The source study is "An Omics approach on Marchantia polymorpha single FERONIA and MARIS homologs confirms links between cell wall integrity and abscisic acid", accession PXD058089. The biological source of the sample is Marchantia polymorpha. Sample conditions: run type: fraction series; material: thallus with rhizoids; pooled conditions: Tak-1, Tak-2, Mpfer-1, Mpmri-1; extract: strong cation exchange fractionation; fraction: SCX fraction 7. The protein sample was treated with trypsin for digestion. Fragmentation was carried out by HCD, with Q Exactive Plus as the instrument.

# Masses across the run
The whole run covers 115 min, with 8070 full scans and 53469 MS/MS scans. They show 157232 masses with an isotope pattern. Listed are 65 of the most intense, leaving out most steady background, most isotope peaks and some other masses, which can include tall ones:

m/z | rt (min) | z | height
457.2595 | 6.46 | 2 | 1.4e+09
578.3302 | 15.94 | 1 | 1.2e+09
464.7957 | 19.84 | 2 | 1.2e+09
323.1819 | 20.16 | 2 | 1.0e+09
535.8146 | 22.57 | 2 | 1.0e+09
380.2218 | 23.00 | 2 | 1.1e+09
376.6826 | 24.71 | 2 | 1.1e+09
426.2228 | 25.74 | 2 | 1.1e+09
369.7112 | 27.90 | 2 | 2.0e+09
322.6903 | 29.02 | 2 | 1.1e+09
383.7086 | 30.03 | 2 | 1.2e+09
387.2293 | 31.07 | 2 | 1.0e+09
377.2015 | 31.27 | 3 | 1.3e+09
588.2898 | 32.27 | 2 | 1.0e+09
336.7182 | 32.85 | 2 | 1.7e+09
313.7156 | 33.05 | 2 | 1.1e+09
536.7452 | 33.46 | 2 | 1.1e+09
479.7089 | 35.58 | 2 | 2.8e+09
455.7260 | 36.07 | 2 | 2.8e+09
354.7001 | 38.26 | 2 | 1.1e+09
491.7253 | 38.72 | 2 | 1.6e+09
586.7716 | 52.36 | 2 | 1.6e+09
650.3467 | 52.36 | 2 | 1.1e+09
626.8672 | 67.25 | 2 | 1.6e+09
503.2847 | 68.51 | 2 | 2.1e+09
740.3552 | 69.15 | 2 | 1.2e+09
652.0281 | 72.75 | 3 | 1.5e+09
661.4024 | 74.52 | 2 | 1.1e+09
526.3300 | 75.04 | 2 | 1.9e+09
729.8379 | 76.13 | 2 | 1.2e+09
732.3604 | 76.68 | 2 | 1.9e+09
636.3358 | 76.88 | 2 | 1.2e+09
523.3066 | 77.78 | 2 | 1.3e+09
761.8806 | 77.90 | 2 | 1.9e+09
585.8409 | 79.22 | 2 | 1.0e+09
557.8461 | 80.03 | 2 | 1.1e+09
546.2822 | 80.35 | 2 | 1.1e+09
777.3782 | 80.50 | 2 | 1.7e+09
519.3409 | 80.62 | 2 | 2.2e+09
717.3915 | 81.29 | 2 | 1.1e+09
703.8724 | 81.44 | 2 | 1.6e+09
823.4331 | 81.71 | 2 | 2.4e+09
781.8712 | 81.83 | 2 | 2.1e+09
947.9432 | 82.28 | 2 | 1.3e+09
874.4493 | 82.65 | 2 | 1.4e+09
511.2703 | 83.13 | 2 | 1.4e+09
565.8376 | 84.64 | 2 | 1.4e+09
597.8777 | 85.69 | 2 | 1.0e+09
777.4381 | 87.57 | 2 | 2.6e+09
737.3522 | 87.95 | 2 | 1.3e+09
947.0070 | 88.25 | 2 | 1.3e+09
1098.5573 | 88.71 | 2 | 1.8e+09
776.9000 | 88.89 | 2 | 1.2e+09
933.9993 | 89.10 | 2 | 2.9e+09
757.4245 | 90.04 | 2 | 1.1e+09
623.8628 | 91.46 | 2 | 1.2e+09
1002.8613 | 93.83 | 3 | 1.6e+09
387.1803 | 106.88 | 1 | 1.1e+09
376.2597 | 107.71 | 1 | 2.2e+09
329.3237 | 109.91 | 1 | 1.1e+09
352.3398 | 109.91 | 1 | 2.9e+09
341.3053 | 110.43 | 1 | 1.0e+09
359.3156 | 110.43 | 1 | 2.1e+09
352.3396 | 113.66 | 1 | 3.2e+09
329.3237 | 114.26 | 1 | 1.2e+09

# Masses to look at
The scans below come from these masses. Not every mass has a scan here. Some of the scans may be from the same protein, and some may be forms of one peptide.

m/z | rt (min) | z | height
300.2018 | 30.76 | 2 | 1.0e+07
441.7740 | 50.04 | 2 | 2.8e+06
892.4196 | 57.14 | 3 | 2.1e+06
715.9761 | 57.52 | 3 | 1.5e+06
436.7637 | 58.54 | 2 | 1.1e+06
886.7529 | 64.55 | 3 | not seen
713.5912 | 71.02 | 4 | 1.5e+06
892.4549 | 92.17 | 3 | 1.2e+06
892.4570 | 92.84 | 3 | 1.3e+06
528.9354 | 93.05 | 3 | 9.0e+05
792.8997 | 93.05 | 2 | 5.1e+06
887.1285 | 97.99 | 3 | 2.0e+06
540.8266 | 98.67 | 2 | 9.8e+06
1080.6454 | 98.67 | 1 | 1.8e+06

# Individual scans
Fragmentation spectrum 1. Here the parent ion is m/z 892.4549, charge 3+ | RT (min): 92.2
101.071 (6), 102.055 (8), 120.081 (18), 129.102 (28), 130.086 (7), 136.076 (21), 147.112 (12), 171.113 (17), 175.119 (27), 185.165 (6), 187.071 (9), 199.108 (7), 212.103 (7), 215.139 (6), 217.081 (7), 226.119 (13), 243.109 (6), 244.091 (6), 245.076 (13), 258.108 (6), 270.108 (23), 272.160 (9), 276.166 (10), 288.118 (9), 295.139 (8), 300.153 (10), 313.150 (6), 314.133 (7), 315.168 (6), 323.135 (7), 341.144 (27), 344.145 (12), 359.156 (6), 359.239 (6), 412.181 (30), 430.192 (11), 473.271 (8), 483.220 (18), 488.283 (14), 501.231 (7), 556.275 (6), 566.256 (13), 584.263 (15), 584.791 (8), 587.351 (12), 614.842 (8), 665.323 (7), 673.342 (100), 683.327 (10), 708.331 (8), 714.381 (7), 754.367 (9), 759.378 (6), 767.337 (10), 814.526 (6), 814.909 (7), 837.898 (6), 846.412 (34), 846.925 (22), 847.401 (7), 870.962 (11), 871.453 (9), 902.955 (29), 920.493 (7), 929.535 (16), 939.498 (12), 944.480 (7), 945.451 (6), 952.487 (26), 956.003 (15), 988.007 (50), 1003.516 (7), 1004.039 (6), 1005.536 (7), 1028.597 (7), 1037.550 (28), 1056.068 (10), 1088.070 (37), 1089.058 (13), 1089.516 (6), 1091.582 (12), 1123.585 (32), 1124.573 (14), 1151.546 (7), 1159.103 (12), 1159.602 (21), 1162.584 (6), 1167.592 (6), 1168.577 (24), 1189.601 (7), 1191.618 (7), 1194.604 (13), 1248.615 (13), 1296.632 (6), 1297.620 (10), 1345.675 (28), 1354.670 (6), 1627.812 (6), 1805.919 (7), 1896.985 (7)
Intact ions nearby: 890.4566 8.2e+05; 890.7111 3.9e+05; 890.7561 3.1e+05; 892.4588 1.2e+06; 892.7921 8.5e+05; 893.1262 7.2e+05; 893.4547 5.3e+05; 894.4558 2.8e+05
Proposed peptides:
  EGTAAATVAVLSEDM[+15.9949]NAVDKVVELAR | 99%
Source protein: AB hydrolase-1 domain-containing protein (Mp_7g11220, A0AAF6BYC5)
Peak identities:
- y1, 175.119
- y3, 359.239
- y4, 488.283
- y5, 587.351
- y8, 929.535
- y9, 1028.597
- y15^2, 846.412
- y16^2, 902.955
- y17^2, 952.487
- y18^2, 988.007
- y19^2, 1037.550
- y20^2, 1088.070
- y21^2, 1123.585
- y22^2, 1159.103
- b2, 187.071
- b3, 288.118
- b4, 359.156
- b5, 430.192
- b6, 501.231
- b10, 871.453
- y15-NH3^2, 837.898
- y16-CH4SO^2, 870.962
- y17-CH4SO^2, 920.493
- y20-CH4SO^2, 1056.068
- y21-CH4SO^2, 1091.582
- b3-H2O, 270.108
- b4-H2O, 341.144
- b5-H2O, 412.181
- b6-H2O, 483.220
- b7-H2O, 584.263
- b8-H2O, 683.327
- b9-H2O, 754.367
- b14-H2O, 1297.620
- a1, 102.055
- int VA, 171.113
- int SE, 217.081
- int ED, 245.076
- int ATV, 272.160
- int TAAA, 315.168
- y22^2 13C, 1159.602

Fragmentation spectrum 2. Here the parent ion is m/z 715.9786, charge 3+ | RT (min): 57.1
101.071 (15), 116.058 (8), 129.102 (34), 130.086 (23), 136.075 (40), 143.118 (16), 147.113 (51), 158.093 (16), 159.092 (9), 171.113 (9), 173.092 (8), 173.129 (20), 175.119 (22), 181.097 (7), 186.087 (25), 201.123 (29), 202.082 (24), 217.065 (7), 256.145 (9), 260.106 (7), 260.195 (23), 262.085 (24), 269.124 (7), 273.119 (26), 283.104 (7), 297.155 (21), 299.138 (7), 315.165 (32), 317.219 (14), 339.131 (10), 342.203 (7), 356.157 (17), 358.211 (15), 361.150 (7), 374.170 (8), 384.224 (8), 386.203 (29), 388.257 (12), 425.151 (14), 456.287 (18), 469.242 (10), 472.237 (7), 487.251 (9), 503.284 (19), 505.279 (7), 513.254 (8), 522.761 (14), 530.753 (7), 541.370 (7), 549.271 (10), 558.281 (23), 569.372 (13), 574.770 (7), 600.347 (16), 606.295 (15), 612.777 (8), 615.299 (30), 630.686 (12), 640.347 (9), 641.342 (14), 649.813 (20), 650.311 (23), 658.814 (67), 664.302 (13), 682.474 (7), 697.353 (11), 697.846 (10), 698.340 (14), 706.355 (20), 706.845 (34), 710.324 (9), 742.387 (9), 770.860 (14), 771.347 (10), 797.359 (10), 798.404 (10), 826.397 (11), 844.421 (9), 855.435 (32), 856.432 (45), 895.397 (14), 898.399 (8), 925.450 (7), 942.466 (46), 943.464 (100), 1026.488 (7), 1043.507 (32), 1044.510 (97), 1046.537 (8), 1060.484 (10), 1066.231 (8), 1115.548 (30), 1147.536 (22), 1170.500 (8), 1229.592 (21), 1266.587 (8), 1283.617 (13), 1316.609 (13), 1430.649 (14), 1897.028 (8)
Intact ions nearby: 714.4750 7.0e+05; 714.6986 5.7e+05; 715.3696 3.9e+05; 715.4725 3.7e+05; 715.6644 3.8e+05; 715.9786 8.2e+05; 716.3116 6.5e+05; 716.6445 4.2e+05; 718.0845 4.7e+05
Proposed peptides:
  M[+15.9949]NYYQPWSSEDEPAKER | 90%
Source protein: Fe2OG dioxygenase domain-containing protein (AXG93_2407s1000, A0A176W4H6)
Peak identities:
- y1, 175.119
- y4, 503.284
- y5, 600.347
- y7, 844.421
- y9, 1060.484
- y9^2, 530.753
- y10, 1147.536
- y12, 1430.649
- b2, 262.085
- b3, 425.151
- y1-NH3, 158.093
- y7-H2O, 826.397
- y13-H2O^2, 770.860
- y13-NH3^2, 771.347
- b3-CH4SO, 361.150
- imm. Q, 101.071
- imm. Y, 136.075
- imm. W, 159.092

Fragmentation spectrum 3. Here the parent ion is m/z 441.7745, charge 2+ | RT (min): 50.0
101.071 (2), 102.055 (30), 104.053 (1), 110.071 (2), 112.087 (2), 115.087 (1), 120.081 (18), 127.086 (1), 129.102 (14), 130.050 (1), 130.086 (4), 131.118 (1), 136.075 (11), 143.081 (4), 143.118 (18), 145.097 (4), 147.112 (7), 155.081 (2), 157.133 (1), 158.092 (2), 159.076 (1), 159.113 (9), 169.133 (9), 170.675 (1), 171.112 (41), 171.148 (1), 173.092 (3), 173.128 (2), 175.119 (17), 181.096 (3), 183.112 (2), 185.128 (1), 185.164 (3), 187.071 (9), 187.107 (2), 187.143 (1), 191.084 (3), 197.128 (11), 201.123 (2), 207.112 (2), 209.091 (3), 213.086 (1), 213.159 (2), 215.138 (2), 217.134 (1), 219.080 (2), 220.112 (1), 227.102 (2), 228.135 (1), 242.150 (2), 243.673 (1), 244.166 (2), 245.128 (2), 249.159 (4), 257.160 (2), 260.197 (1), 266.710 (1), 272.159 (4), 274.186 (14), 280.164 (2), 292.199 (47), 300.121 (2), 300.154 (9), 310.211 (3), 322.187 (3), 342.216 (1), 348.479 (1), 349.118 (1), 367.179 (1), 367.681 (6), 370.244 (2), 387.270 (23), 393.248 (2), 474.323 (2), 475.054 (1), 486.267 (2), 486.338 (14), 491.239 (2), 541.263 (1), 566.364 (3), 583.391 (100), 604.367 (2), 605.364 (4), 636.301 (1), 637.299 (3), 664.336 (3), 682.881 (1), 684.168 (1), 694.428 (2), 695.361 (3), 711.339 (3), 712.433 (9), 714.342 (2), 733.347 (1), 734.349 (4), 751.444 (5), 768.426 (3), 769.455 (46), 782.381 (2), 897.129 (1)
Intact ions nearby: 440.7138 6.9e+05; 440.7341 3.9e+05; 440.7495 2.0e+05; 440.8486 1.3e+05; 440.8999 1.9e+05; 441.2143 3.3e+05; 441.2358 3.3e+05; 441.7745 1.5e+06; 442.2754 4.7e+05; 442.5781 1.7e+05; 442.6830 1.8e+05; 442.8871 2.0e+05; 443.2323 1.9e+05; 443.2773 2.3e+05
Proposed peptides:
  LGEPVIVR | 99%
Source protein: JmjC domain-containing protein (Mp_3g05610, A0AAF6AXR5)
Peak identities:
- y1, 175.119
- y2, 274.186
- y3, 387.270
- y4, 486.338
- y4^2, 243.673
- y5, 583.391
- y5^2, 292.199
- y6, 712.433
- y7, 769.455
- b2, 171.112
- b3, 300.154
- y1-NH3, 158.092
- y2-NH3, 257.160
- y3-NH3, 370.244
- y5-NH3, 566.364
- y6-H2O, 694.428
- y7-H2O, 751.444
- a2, 143.118
- a3, 272.159
- int GE-CO, 159.076
- int PV-CO, 169.133
- int VI-CO, 185.164
- int GE, 187.071
- int PV, 197.128
- int EP-H2O, 209.091
- int VI, 213.159
- int EP, 227.102
- int PVI, 310.211
- imm. E, 102.055
- imm. R-NH3, 112.087

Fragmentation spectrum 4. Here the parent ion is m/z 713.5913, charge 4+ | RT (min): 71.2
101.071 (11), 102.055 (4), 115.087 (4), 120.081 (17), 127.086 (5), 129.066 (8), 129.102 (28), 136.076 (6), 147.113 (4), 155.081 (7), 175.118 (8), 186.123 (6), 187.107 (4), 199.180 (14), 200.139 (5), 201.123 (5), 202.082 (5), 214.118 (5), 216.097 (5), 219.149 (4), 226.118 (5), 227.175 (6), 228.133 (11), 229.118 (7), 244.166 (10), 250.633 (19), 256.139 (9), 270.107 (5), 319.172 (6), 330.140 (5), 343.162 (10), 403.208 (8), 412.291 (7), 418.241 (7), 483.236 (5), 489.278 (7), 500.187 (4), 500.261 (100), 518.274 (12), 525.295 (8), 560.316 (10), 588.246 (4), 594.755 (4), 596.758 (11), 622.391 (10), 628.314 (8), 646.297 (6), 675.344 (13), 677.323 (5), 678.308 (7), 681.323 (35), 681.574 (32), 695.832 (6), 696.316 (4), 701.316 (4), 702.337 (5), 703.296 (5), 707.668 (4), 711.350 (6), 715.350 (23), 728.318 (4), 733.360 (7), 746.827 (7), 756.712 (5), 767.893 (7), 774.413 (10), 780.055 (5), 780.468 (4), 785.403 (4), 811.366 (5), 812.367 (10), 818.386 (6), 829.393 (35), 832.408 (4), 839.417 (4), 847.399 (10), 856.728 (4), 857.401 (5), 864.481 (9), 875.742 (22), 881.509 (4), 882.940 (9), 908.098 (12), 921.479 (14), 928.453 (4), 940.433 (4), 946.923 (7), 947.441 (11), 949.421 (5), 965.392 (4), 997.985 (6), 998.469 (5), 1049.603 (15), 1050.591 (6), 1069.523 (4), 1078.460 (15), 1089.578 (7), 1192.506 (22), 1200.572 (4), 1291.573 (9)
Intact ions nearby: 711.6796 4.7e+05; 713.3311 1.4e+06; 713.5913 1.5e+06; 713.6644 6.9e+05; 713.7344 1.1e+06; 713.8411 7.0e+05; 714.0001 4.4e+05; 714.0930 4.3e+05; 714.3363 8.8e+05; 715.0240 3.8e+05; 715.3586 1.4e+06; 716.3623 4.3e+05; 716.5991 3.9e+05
Proposed peptides:
  AGPGDDASGKTETEIENEKFVDAAVSGR as its M+1 isotope | 99%
Source protein: AB hydrolase-1 domain-containing protein (Mp_7g11220, A0AAF6BYC5)
Peak identities:
- y1, 175.118
- y3, 319.172
- y4, 418.241
- y5, 489.278
- y6, 560.316
- y7, 675.344
- y8, 774.413
- y9, 921.479
- y10^2, 525.295
- y13^2, 711.350
- y14^2, 767.893
- y15^2, 832.408
- y16^2, 882.940
- y18^2, 997.985
- y22^3, 780.055
- y23^3, 818.386
- y24^3, 856.728
- y25^3, 875.742
- y26^3, 908.098
- y26^4, 681.323
- b2, 129.066
- b3, 226.118
- a2, 101.071
- int ASG, 216.097
- int PGD, 270.107
- imm. E, 102.055
- imm. F, 120.081
- y26^4 13C, 681.574

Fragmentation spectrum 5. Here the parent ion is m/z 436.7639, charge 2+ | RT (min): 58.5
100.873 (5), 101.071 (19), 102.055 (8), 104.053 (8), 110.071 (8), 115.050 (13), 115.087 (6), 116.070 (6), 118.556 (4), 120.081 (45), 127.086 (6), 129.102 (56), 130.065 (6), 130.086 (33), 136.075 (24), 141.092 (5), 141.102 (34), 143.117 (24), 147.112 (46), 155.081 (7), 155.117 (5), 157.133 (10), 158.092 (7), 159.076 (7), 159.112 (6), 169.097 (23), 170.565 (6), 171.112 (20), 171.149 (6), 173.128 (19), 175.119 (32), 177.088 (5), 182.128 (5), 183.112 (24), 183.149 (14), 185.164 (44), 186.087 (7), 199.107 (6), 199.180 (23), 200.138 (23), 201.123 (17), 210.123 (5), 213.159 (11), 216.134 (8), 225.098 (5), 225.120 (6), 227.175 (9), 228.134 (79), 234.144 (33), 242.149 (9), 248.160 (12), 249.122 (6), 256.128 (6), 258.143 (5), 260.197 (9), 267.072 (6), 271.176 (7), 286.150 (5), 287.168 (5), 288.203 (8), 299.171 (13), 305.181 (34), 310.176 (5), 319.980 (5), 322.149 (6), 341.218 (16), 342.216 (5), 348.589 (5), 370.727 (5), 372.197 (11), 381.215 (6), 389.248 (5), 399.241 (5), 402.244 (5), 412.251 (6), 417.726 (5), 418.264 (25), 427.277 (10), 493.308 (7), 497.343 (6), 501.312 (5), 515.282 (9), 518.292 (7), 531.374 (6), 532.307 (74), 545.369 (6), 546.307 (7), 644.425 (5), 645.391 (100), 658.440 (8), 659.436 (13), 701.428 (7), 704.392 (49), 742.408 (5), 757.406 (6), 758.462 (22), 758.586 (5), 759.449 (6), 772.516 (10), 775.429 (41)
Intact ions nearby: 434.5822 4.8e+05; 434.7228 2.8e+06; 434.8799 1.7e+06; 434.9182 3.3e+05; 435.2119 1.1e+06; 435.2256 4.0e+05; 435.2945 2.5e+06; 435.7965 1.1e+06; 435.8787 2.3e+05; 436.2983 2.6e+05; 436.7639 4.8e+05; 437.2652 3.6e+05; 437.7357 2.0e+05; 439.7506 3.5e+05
Proposed peptides:
  GGLLNLASK | 99%
Source protein: JmjC domain-containing protein (Mp_3g05610, A0AAF6AXR5)
Peak identities:
- y1, 147.112
- y2, 234.144
- y3, 305.181
- y4, 418.264
- y5, 532.307
- y6, 645.391
- b2, 115.050
- b3, 228.134
- b4, 341.218
- y1-H2O, 129.102
- y1-NH3, 130.086
- y2-H2O, 216.134
- y3-H2O, 287.168
- y4-NH3^2, 201.123
- y5-NH3, 515.282
- y5-NH3^2, 258.143
- b3-H2O, 210.123
- a3, 200.138
- int NLA, 299.171
- int LNLA, 412.251

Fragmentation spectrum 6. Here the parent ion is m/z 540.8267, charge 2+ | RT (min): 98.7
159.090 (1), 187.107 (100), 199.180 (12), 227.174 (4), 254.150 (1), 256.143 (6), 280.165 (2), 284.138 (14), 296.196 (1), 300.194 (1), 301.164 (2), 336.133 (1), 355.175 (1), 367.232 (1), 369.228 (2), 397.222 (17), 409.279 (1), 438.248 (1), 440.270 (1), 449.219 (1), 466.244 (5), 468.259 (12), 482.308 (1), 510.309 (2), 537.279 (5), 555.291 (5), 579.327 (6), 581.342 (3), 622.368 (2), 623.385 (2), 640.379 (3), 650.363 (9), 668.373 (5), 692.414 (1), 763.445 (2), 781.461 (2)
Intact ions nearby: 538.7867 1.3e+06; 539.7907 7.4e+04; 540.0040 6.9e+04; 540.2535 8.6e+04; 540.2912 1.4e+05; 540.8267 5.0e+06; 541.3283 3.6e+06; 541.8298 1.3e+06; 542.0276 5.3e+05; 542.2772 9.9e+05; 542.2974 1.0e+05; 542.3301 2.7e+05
Proposed peptides:
  LLPWLASLPA | 99%
Source protein: AB hydrolase-1 domain-containing protein (Mp_7g11220, A0AAF6BYC5)
Peak identities:
- y2, 187.107
- y3, 300.194
- b2, 227.174
- b4, 510.309
- b5, 623.385
- b7, 781.461
- b7-H2O, 763.445
- a2, 199.180
- a4, 482.308
- int PW-CO, 256.143
- int PW, 284.138
- int LPW, 397.222
- int PWLA, 468.259
- int PWLAS, 555.291
- int PWLASL, 668.373
- imm. W, 159.090

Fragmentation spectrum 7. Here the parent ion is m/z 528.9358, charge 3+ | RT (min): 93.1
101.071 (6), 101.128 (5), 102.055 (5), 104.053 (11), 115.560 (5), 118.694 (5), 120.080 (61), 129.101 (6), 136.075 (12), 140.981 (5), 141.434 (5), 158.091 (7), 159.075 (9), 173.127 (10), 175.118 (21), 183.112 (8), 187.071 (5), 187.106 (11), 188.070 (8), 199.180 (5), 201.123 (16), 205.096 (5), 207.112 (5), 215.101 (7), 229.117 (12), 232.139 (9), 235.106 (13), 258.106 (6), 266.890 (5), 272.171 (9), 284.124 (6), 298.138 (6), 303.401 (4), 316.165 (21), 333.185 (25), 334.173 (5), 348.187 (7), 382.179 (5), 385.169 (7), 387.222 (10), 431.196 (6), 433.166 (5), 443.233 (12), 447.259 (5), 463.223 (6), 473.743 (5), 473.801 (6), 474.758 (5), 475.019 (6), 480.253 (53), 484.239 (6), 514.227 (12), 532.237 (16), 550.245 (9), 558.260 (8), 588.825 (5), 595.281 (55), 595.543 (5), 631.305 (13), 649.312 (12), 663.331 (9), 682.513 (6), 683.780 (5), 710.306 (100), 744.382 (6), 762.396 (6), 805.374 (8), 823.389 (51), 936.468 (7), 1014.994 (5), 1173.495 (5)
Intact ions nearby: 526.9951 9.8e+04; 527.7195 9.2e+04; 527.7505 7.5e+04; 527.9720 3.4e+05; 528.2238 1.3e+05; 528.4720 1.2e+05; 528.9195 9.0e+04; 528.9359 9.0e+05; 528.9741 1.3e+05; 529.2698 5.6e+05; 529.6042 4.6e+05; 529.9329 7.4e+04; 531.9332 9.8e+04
Proposed peptides:
  VTDVSFILDDFTGR | 99%
Source protein: Replication protein A C-terminal domain-containing protein (AXG93_1028s1140, A0A176WA62)
Peak identities:
- y1, 175.118
- y2, 232.139
- y3, 333.185
- y4, 480.253
- y5, 595.281
- y6, 710.306
- y7, 823.389
- y8, 936.468
- b2, 201.123
- b6, 649.312
- b7, 762.396
- y1-NH3, 158.091
- y3-NH3, 316.165
- y4-NH3, 463.223
- y7-H2O, 805.374
- b2-H2O, 183.112
- b3-H2O, 298.138
- b5-H2O, 484.239
- b6-H2O, 631.305
- b7-H2O, 744.382
- a2, 173.127
- int TG, 159.075
- int VS, 187.106
- int SF-CO, 207.112
- int DV, 215.101
- int LD, 229.117
- int SF, 235.106
- int VSF, 334.173
- int SFI, 348.187
- int VSFI, 447.259
- imm. F, 120.080

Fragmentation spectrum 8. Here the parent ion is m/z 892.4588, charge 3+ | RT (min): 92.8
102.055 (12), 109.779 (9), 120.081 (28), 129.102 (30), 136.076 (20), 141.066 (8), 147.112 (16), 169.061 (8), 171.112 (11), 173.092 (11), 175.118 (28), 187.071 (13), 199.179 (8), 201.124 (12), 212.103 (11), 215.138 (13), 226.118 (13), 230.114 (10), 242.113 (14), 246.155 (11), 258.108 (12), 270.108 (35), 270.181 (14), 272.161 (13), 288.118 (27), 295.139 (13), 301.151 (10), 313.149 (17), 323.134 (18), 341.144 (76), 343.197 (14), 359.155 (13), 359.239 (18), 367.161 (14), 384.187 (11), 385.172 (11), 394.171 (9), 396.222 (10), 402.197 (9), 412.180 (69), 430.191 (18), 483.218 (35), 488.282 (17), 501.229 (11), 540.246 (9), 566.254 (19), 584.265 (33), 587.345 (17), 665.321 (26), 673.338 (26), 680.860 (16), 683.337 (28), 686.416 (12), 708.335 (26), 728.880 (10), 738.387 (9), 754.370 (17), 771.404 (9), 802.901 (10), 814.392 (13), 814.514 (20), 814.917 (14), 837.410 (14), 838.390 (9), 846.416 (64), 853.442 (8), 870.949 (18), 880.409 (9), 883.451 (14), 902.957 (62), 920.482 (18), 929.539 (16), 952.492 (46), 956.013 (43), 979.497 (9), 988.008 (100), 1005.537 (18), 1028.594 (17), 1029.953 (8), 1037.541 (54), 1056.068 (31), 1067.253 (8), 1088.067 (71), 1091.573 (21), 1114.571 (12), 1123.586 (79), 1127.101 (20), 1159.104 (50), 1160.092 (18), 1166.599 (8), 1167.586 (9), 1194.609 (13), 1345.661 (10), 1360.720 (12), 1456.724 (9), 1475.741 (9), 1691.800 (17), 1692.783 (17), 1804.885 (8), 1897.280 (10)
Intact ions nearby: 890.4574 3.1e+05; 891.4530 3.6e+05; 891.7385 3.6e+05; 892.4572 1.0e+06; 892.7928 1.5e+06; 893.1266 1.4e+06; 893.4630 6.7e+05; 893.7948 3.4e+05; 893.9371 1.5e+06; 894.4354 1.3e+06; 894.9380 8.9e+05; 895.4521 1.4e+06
Same precursor as scan 1. Shared peaks include that scan's y15^2, y16^2, y17^2, y18^2, y19^2, y20^2, y21^2 and y22^2.
Proposed peptides:
  EGTAAATVAVLSEDM[+15.9949]NAVDKVVELAR | 99%
Source protein: AB hydrolase-1 domain-containing protein (Mp_7g11220, A0AAF6BYC5)
Peak identities:
- y1, 175.118
- y2, 246.155
- y3, 359.239
- y4, 488.282
- y5, 587.345
- y6, 686.416
- y7, 814.514
- y8, 929.539
- y12, 1360.720
- y12^2, 680.860
- y13, 1475.741
- y14^2, 802.901
- y15^2, 846.416
- y16^2, 902.957
- y17^2, 952.492
- y18^2, 988.008
- y19^2, 1037.541
- y20^2, 1088.067
- y21^2, 1123.586
- y22^2, 1159.104
- b2, 187.071
- b3, 288.118
- b4, 359.155
- b5, 430.191
- b6, 501.229
- y15-H2O^2, 837.410
- y18-CH4SO^2, 956.013
- y18-NH3^2, 979.497
- y20-CH4SO^2, 1056.068
- y21-H2O^2, 1114.571
- y22-CH4SO^2, 1127.101
- b2-H2O, 169.061
- b3-H2O, 270.108
- b4-H2O, 341.144
- b5-H2O, 412.180
- b6-H2O, 483.218
- b7-H2O, 584.265
- b8-H2O, 683.337
- b9-H2O, 754.370
- b10-H2O, 853.442
- a1, 102.055
- a5, 402.197
- int VA, 171.112
- int TA, 173.092
- int TV, 201.124
- int GTA-H2O, 212.103
- int GTA, 230.114
- int VAV, 270.181
- int ATV, 272.161
- int GTAA, 301.151
- int VDK, 343.197

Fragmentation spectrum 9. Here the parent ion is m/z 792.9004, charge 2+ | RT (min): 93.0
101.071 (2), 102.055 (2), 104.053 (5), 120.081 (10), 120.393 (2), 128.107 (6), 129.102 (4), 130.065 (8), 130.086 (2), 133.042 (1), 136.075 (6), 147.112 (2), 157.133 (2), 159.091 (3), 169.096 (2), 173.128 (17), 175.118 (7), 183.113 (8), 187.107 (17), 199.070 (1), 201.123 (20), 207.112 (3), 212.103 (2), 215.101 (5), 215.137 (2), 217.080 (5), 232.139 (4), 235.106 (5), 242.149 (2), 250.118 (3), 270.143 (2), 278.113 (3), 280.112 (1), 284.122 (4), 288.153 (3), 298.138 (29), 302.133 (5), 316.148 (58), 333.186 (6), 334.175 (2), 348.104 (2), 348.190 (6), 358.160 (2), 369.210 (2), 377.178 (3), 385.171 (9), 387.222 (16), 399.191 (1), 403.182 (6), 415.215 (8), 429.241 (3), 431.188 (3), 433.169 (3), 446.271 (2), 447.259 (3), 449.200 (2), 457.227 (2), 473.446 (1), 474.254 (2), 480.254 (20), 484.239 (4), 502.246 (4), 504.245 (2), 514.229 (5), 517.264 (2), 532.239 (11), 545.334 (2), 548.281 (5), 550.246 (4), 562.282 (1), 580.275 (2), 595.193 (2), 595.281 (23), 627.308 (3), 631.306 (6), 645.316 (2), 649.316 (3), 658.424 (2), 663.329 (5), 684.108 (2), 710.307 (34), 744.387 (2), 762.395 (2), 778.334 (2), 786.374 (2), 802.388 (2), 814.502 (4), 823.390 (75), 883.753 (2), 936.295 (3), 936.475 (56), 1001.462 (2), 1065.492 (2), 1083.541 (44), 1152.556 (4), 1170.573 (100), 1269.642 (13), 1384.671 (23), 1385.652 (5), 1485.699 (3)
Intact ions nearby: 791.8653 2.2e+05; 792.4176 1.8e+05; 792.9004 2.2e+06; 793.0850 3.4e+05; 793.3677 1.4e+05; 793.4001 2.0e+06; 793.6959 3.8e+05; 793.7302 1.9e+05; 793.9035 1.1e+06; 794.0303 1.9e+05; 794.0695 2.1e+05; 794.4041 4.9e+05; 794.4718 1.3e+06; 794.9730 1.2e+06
Same neutral mass as scan 7, in a different charge state and at about the same time. Shared peaks include that scan's y1, y2, y3, y4, y5, y6, y7 and y8.
Proposed peptides:
  VTDVSFILDDFTGR | 99%
Source protein: Replication protein A C-terminal domain-containing protein (AXG93_1028s1140, A0A176WA62)
Peak identities:
- y1, 175.118
- y2, 232.139
- y3, 333.186
- y4, 480.254
- y5, 595.281
- y6, 710.307
- y7, 823.390
- y8, 936.475
- y9, 1083.541
- y10, 1170.573
- y11, 1269.642
- y12, 1384.671
- b2, 201.123
- b3, 316.148
- b4, 415.215
- b5, 502.246
- b6, 649.316
- b7, 762.395
- y10-H2O, 1152.556
- b2-H2O, 183.113
- b3-H2O, 298.138
- b5-H2O, 484.239
- b6-H2O, 631.306
- b7-H2O, 744.387
- a2, 173.128
- a3, 288.153
- a4, 387.222
- a5, 474.254
- int VS-H2O, 169.096
- int VS, 187.107
- int TD-H2O, 199.070
- int SF-CO, 207.112
- int DV, 215.101
- int TD, 217.080
- int SF, 235.106
- int DVS-H2O, 284.122
- int DVS, 302.133
- int VSF, 334.175
- int SFI, 348.190
- int TDVS, 403.182
- int VSFI, 447.259
- int DVSF, 449.200
- int ILDD, 457.227
- imm. F, 120.081

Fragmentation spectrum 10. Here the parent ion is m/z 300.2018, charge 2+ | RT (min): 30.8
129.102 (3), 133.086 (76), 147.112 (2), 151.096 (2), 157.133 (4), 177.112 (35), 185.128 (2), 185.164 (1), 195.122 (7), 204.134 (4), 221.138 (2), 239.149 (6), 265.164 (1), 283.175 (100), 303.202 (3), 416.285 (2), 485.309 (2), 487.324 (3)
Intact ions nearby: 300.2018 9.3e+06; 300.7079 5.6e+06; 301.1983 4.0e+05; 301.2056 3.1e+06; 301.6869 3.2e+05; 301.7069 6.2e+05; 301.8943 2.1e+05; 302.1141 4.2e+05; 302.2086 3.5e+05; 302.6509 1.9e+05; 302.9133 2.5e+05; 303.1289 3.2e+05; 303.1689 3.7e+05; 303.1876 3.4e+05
Proposed peptides: no peptide assigned

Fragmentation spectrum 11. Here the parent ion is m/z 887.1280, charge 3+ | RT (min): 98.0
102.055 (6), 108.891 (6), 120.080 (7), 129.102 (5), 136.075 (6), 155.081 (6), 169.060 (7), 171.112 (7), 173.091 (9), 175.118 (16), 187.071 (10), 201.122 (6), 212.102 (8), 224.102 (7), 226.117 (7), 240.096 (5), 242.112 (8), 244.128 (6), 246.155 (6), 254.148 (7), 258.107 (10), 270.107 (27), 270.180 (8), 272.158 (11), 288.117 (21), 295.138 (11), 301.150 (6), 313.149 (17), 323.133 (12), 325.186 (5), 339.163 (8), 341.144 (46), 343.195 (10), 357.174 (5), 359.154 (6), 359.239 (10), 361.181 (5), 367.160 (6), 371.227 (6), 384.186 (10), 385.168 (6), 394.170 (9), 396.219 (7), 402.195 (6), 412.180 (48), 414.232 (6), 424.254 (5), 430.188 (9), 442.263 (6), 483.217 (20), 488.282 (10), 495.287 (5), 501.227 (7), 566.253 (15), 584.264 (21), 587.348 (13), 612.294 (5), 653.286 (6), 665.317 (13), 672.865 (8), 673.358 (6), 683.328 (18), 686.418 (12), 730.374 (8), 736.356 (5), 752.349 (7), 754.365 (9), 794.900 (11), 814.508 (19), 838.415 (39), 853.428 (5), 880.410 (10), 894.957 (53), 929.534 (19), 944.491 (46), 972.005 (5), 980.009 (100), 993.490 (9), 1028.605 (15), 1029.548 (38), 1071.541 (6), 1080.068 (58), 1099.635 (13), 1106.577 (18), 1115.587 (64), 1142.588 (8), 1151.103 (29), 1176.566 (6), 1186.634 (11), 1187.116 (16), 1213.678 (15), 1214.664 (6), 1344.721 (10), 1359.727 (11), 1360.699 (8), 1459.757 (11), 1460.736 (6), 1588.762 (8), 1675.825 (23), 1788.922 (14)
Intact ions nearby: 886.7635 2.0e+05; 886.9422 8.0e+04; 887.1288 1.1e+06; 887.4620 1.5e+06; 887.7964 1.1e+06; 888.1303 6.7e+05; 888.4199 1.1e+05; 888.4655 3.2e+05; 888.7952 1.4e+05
Relative to scan 1, this peptide measures about 15.98 Da lighter. Recurring here: scan 1's b5, b6, y1, y3, y4, y5, y8 and y9. Shifted by that mass, divided by the ion's charge: that scan's y15^2 to 838.415, y16^2 to 894.957, y17^2 to 944.491, y18^2 to 980.009, y19^2 to 1029.548.
Proposed peptides:
  EGTAAATVAVLSEDMNAVDKVVELAR | 99%
Source protein: AB hydrolase-1 domain-containing protein (Mp_7g11220, A0AAF6BYC5)
Peak identities:
- y1, 175.118
- y2, 246.155
- y3, 359.239
- y4, 488.282
- y5, 587.348
- y6, 686.418
- y7, 814.508
- y8, 929.534
- y9, 1028.605
- y10, 1099.635
- y11, 1213.678
- y12, 1344.721
- y12^2, 672.865
- y13, 1459.757
- y13^2, 730.374
- y14^2, 794.900
- y15, 1675.825
- y15^2, 838.415
- y16, 1788.922
- y16^2, 894.957
- y17^2, 944.491
- y18^2, 980.009
- y19^2, 1029.548
- y20^2, 1080.068
- y21^2, 1115.587
- y22^2, 1151.103
- b2, 187.071
- b3, 288.117
- b4, 359.154
- b5, 430.188
- b6, 501.227
- y21-H2O^2, 1106.577
- y22-NH3^2, 1142.588
- b2-H2O, 169.060
- b3-H2O, 270.107
- b4-H2O, 341.144
- b5-H2O, 412.180
- b6-H2O, 483.217
- b7-H2O, 584.264
- b8-H2O, 683.328
- b9-H2O, 754.365
- a1, 102.055
- a5, 402.195
- int TA-H2O, 155.081
- int VA, 171.112
- int TA, 173.091
- int TV, 201.122
- int DK, 244.128
- int ATV-H2O, 254.148
- int VAV, 270.180
- int ATV, 272.158
- int GTAA, 301.150
- int VDK, 343.195
- int TVAV, 371.227
- int AVDK, 414.232
- int VDKV, 442.263

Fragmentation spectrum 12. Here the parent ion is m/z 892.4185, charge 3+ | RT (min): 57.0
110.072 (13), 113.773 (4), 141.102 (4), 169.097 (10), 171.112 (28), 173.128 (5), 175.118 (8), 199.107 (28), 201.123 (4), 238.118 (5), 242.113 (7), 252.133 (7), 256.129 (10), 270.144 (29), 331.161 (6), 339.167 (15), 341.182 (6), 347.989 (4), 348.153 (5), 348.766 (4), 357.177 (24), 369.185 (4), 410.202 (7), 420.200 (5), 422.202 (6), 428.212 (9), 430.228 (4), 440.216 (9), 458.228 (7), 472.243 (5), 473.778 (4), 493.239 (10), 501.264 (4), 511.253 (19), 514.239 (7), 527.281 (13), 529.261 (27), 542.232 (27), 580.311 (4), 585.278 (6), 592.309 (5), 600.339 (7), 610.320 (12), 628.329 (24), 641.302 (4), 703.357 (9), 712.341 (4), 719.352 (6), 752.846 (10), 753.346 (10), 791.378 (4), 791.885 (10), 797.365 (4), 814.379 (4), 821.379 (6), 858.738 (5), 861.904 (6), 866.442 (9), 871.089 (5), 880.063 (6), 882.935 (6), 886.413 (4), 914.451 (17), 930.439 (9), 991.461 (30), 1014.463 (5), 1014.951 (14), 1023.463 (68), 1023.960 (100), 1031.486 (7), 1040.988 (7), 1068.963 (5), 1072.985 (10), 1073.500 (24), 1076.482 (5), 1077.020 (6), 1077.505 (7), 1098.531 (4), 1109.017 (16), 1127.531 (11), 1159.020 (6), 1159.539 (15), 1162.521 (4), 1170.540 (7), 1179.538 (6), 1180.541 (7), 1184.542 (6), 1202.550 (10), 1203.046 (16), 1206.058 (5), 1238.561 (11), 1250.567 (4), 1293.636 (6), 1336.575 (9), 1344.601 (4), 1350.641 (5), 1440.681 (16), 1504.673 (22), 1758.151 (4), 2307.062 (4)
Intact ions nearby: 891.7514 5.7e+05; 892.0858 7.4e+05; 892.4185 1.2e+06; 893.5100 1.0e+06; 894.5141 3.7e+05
Proposed peptides:
  TPASTAVPYSGHPASSM[+15.9949]TPNPSVNMR as its M+2 isotope | 50%
  TPASTAVPYSGHPASSMTPNPSVNM[+15.9949]R as its M+2 isotope | 20%
  TPASTAVPYSGHPASSMTP[+15.9949]NPSVNMR as its M+2 isotope | 15%
  TPASTAVPYSGHPASSMTPNP[+15.9949]SVNMR as its M+2 isotope | 10%
Too few site-determining ions to place the modification firmly.
Source protein: Replication protein A C-terminal domain-containing protein (AXG93_1028s1140, A0A176WA62)
Peak identities for the leading candidate:
- y1, 175.118
- y3, 420.200
- y6, 703.357
- y8, 914.451
- y10, 1162.521
- y12, 1336.575
- y14, 1504.673
- y14^2, 752.846
- y15^2, 821.379
- y19^2, 1023.463
- y20^2, 1072.985
- y22^2, 1159.020
- y23^2, 1202.550
- b2, 199.107
- b3, 270.144
- b4, 357.177
- b5, 458.228
- b6, 529.261
- b7, 628.329
- b12^2, 585.278
- b23^2, 1127.531
- b24^2, 1184.542
- y10-CH4SO, 1098.531
- y14-CH4SO, 1440.681
- y19-CH4SO^2, 991.461
- y19-H2O^2, 1014.463
- y19-NH3^2, 1014.951
- y20-CH4SO^2, 1040.988
- b3-H2O, 252.133
- b4-H2O, 339.167
- b5-H2O, 440.216
- b6-H2O, 511.253
- b7-H2O, 610.320
- a2, 171.112
- a5, 430.228
- a6, 501.264
- int PA-CO, 141.102
- int PA, 169.097
- int PAS-H2O, 238.118
- int PAS, 256.129
- int ASTA, 331.161
- int PYS, 348.153
- int TPNP, 410.202
- int PASTA, 428.212
- int PASTAV, 527.281
- int PYSGH, 542.232
- imm. H, 110.072
- y14^2 13C, 753.346
- y19^2 13C, 1023.960
- y23^2 13C, 1203.046

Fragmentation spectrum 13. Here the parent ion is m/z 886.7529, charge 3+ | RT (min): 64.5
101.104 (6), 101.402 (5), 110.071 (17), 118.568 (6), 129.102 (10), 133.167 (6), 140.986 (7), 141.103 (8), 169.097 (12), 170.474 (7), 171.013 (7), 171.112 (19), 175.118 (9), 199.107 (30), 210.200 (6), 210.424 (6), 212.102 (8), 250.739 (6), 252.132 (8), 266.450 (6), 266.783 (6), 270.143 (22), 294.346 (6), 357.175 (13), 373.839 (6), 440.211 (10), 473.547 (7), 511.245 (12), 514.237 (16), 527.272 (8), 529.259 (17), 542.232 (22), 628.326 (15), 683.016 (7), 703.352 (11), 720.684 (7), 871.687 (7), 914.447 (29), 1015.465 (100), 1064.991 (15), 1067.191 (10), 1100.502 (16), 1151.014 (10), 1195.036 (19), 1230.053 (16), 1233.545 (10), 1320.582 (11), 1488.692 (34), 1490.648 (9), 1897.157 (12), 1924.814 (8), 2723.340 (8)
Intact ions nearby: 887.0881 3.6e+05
Proposed peptides:
  TPASTAVPYSGHPASSMTPNPSVNMR as its M+1 isotope | 90%
Source protein: Replication protein A C-terminal domain-containing protein (AXG93_1028s1140, A0A176WA62)
Peak identities:
- y1, 175.118
- y6, 703.352
- y8, 914.447
- y14, 1488.692
- y19^2, 1015.465
- y20^2, 1064.991
- y21^2, 1100.502
- b2, 199.107
- b3, 270.143
- b4, 357.175
- b6, 529.259
- b7, 628.326
- b3-H2O, 252.132
- b5-H2O, 440.211
- b6-H2O, 511.245
- b25-NH3^2, 1233.545
- a2, 171.112
- int PA-CO, 141.103
- int PA, 169.097
- int PN, 212.102
- int PYSGH, 542.232
- imm. H, 110.071

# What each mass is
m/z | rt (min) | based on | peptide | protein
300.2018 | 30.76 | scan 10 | no label | -
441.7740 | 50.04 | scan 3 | LGEPVIVR | JmjC domain-containing protein (A0AAF6AXR5)
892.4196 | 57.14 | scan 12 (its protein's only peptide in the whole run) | TPASTAVPYSGHPASSM[+15.9949]TPNPSVNMR as its M+2 isotope (site uncertain) | Replication protein A C-terminal domain-containing protein (A0A176WA62) (rests on one peptide)
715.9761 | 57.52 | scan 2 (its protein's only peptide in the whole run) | M[+15.9949]NYYQPWSSEDEPAKER | Fe2OG dioxygenase domain-containing protein (A0A176W4H6) (rests on one peptide)
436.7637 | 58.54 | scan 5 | GGLLNLASK | JmjC domain-containing protein (A0AAF6AXR5)
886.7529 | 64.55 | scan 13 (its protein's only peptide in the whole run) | TPASTAVPYSGHPASSMTPNPSVNMR as its M+1 isotope | Replication protein A C-terminal domain-containing protein (A0A176WA62) (rests on one peptide)
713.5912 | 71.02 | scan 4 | AGPGDDASGKTETEIENEKFVDAAVSGR as its M+1 isotope | AB hydrolase-1 domain-containing protein (A0AAF6BYC5)
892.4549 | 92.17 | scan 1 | EGTAAATVAVLSEDM[+15.9949]NAVDKVVELAR | AB hydrolase-1 domain-containing protein (A0AAF6BYC5)
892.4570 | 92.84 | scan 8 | EGTAAATVAVLSEDM[+15.9949]NAVDKVVELAR | AB hydrolase-1 domain-containing protein (A0AAF6BYC5)
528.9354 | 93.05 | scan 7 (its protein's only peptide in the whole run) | VTDVSFILDDFTGR | Replication protein A C-terminal domain-containing protein (A0A176WA62) (rests on one peptide)
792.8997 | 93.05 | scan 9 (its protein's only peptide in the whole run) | VTDVSFILDDFTGR | Replication protein A C-terminal domain-containing protein (A0A176WA62) (rests on one peptide)
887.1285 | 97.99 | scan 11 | EGTAAATVAVLSEDMNAVDKVVELAR | AB hydrolase-1 domain-containing protein (A0AAF6BYC5)
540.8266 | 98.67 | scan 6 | LLPWLASLPA | AB hydrolase-1 domain-containing protein (A0AAF6BYC5)
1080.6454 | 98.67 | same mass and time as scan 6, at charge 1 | LLPWLASLPA | AB hydrolase-1 domain-containing protein (A0AAF6BYC5)

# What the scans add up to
- Scans 1, 4, 6, 8 and 11: 3 peptides of AB hydrolase-1 domain-containing protein (Mp_7g11220, A0AAF6BYC5). These scans cover residues 80-133 and 440-449 of its 449 residues.
- Scans 3 and 5: 2 peptides of JmjC domain-containing protein (Mp_3g05610, A0AAF6AXR5). These scans cover residues 632-639 and 746-754 of its 1128 residues.
- Scans 7, 9, 12 and 13: 2 peptides of Replication protein A C-terminal domain-containing protein (AXG93_1028s1140, A0A176WA62). These scans cover residues 90-103 and 185-210 of its 357 residues.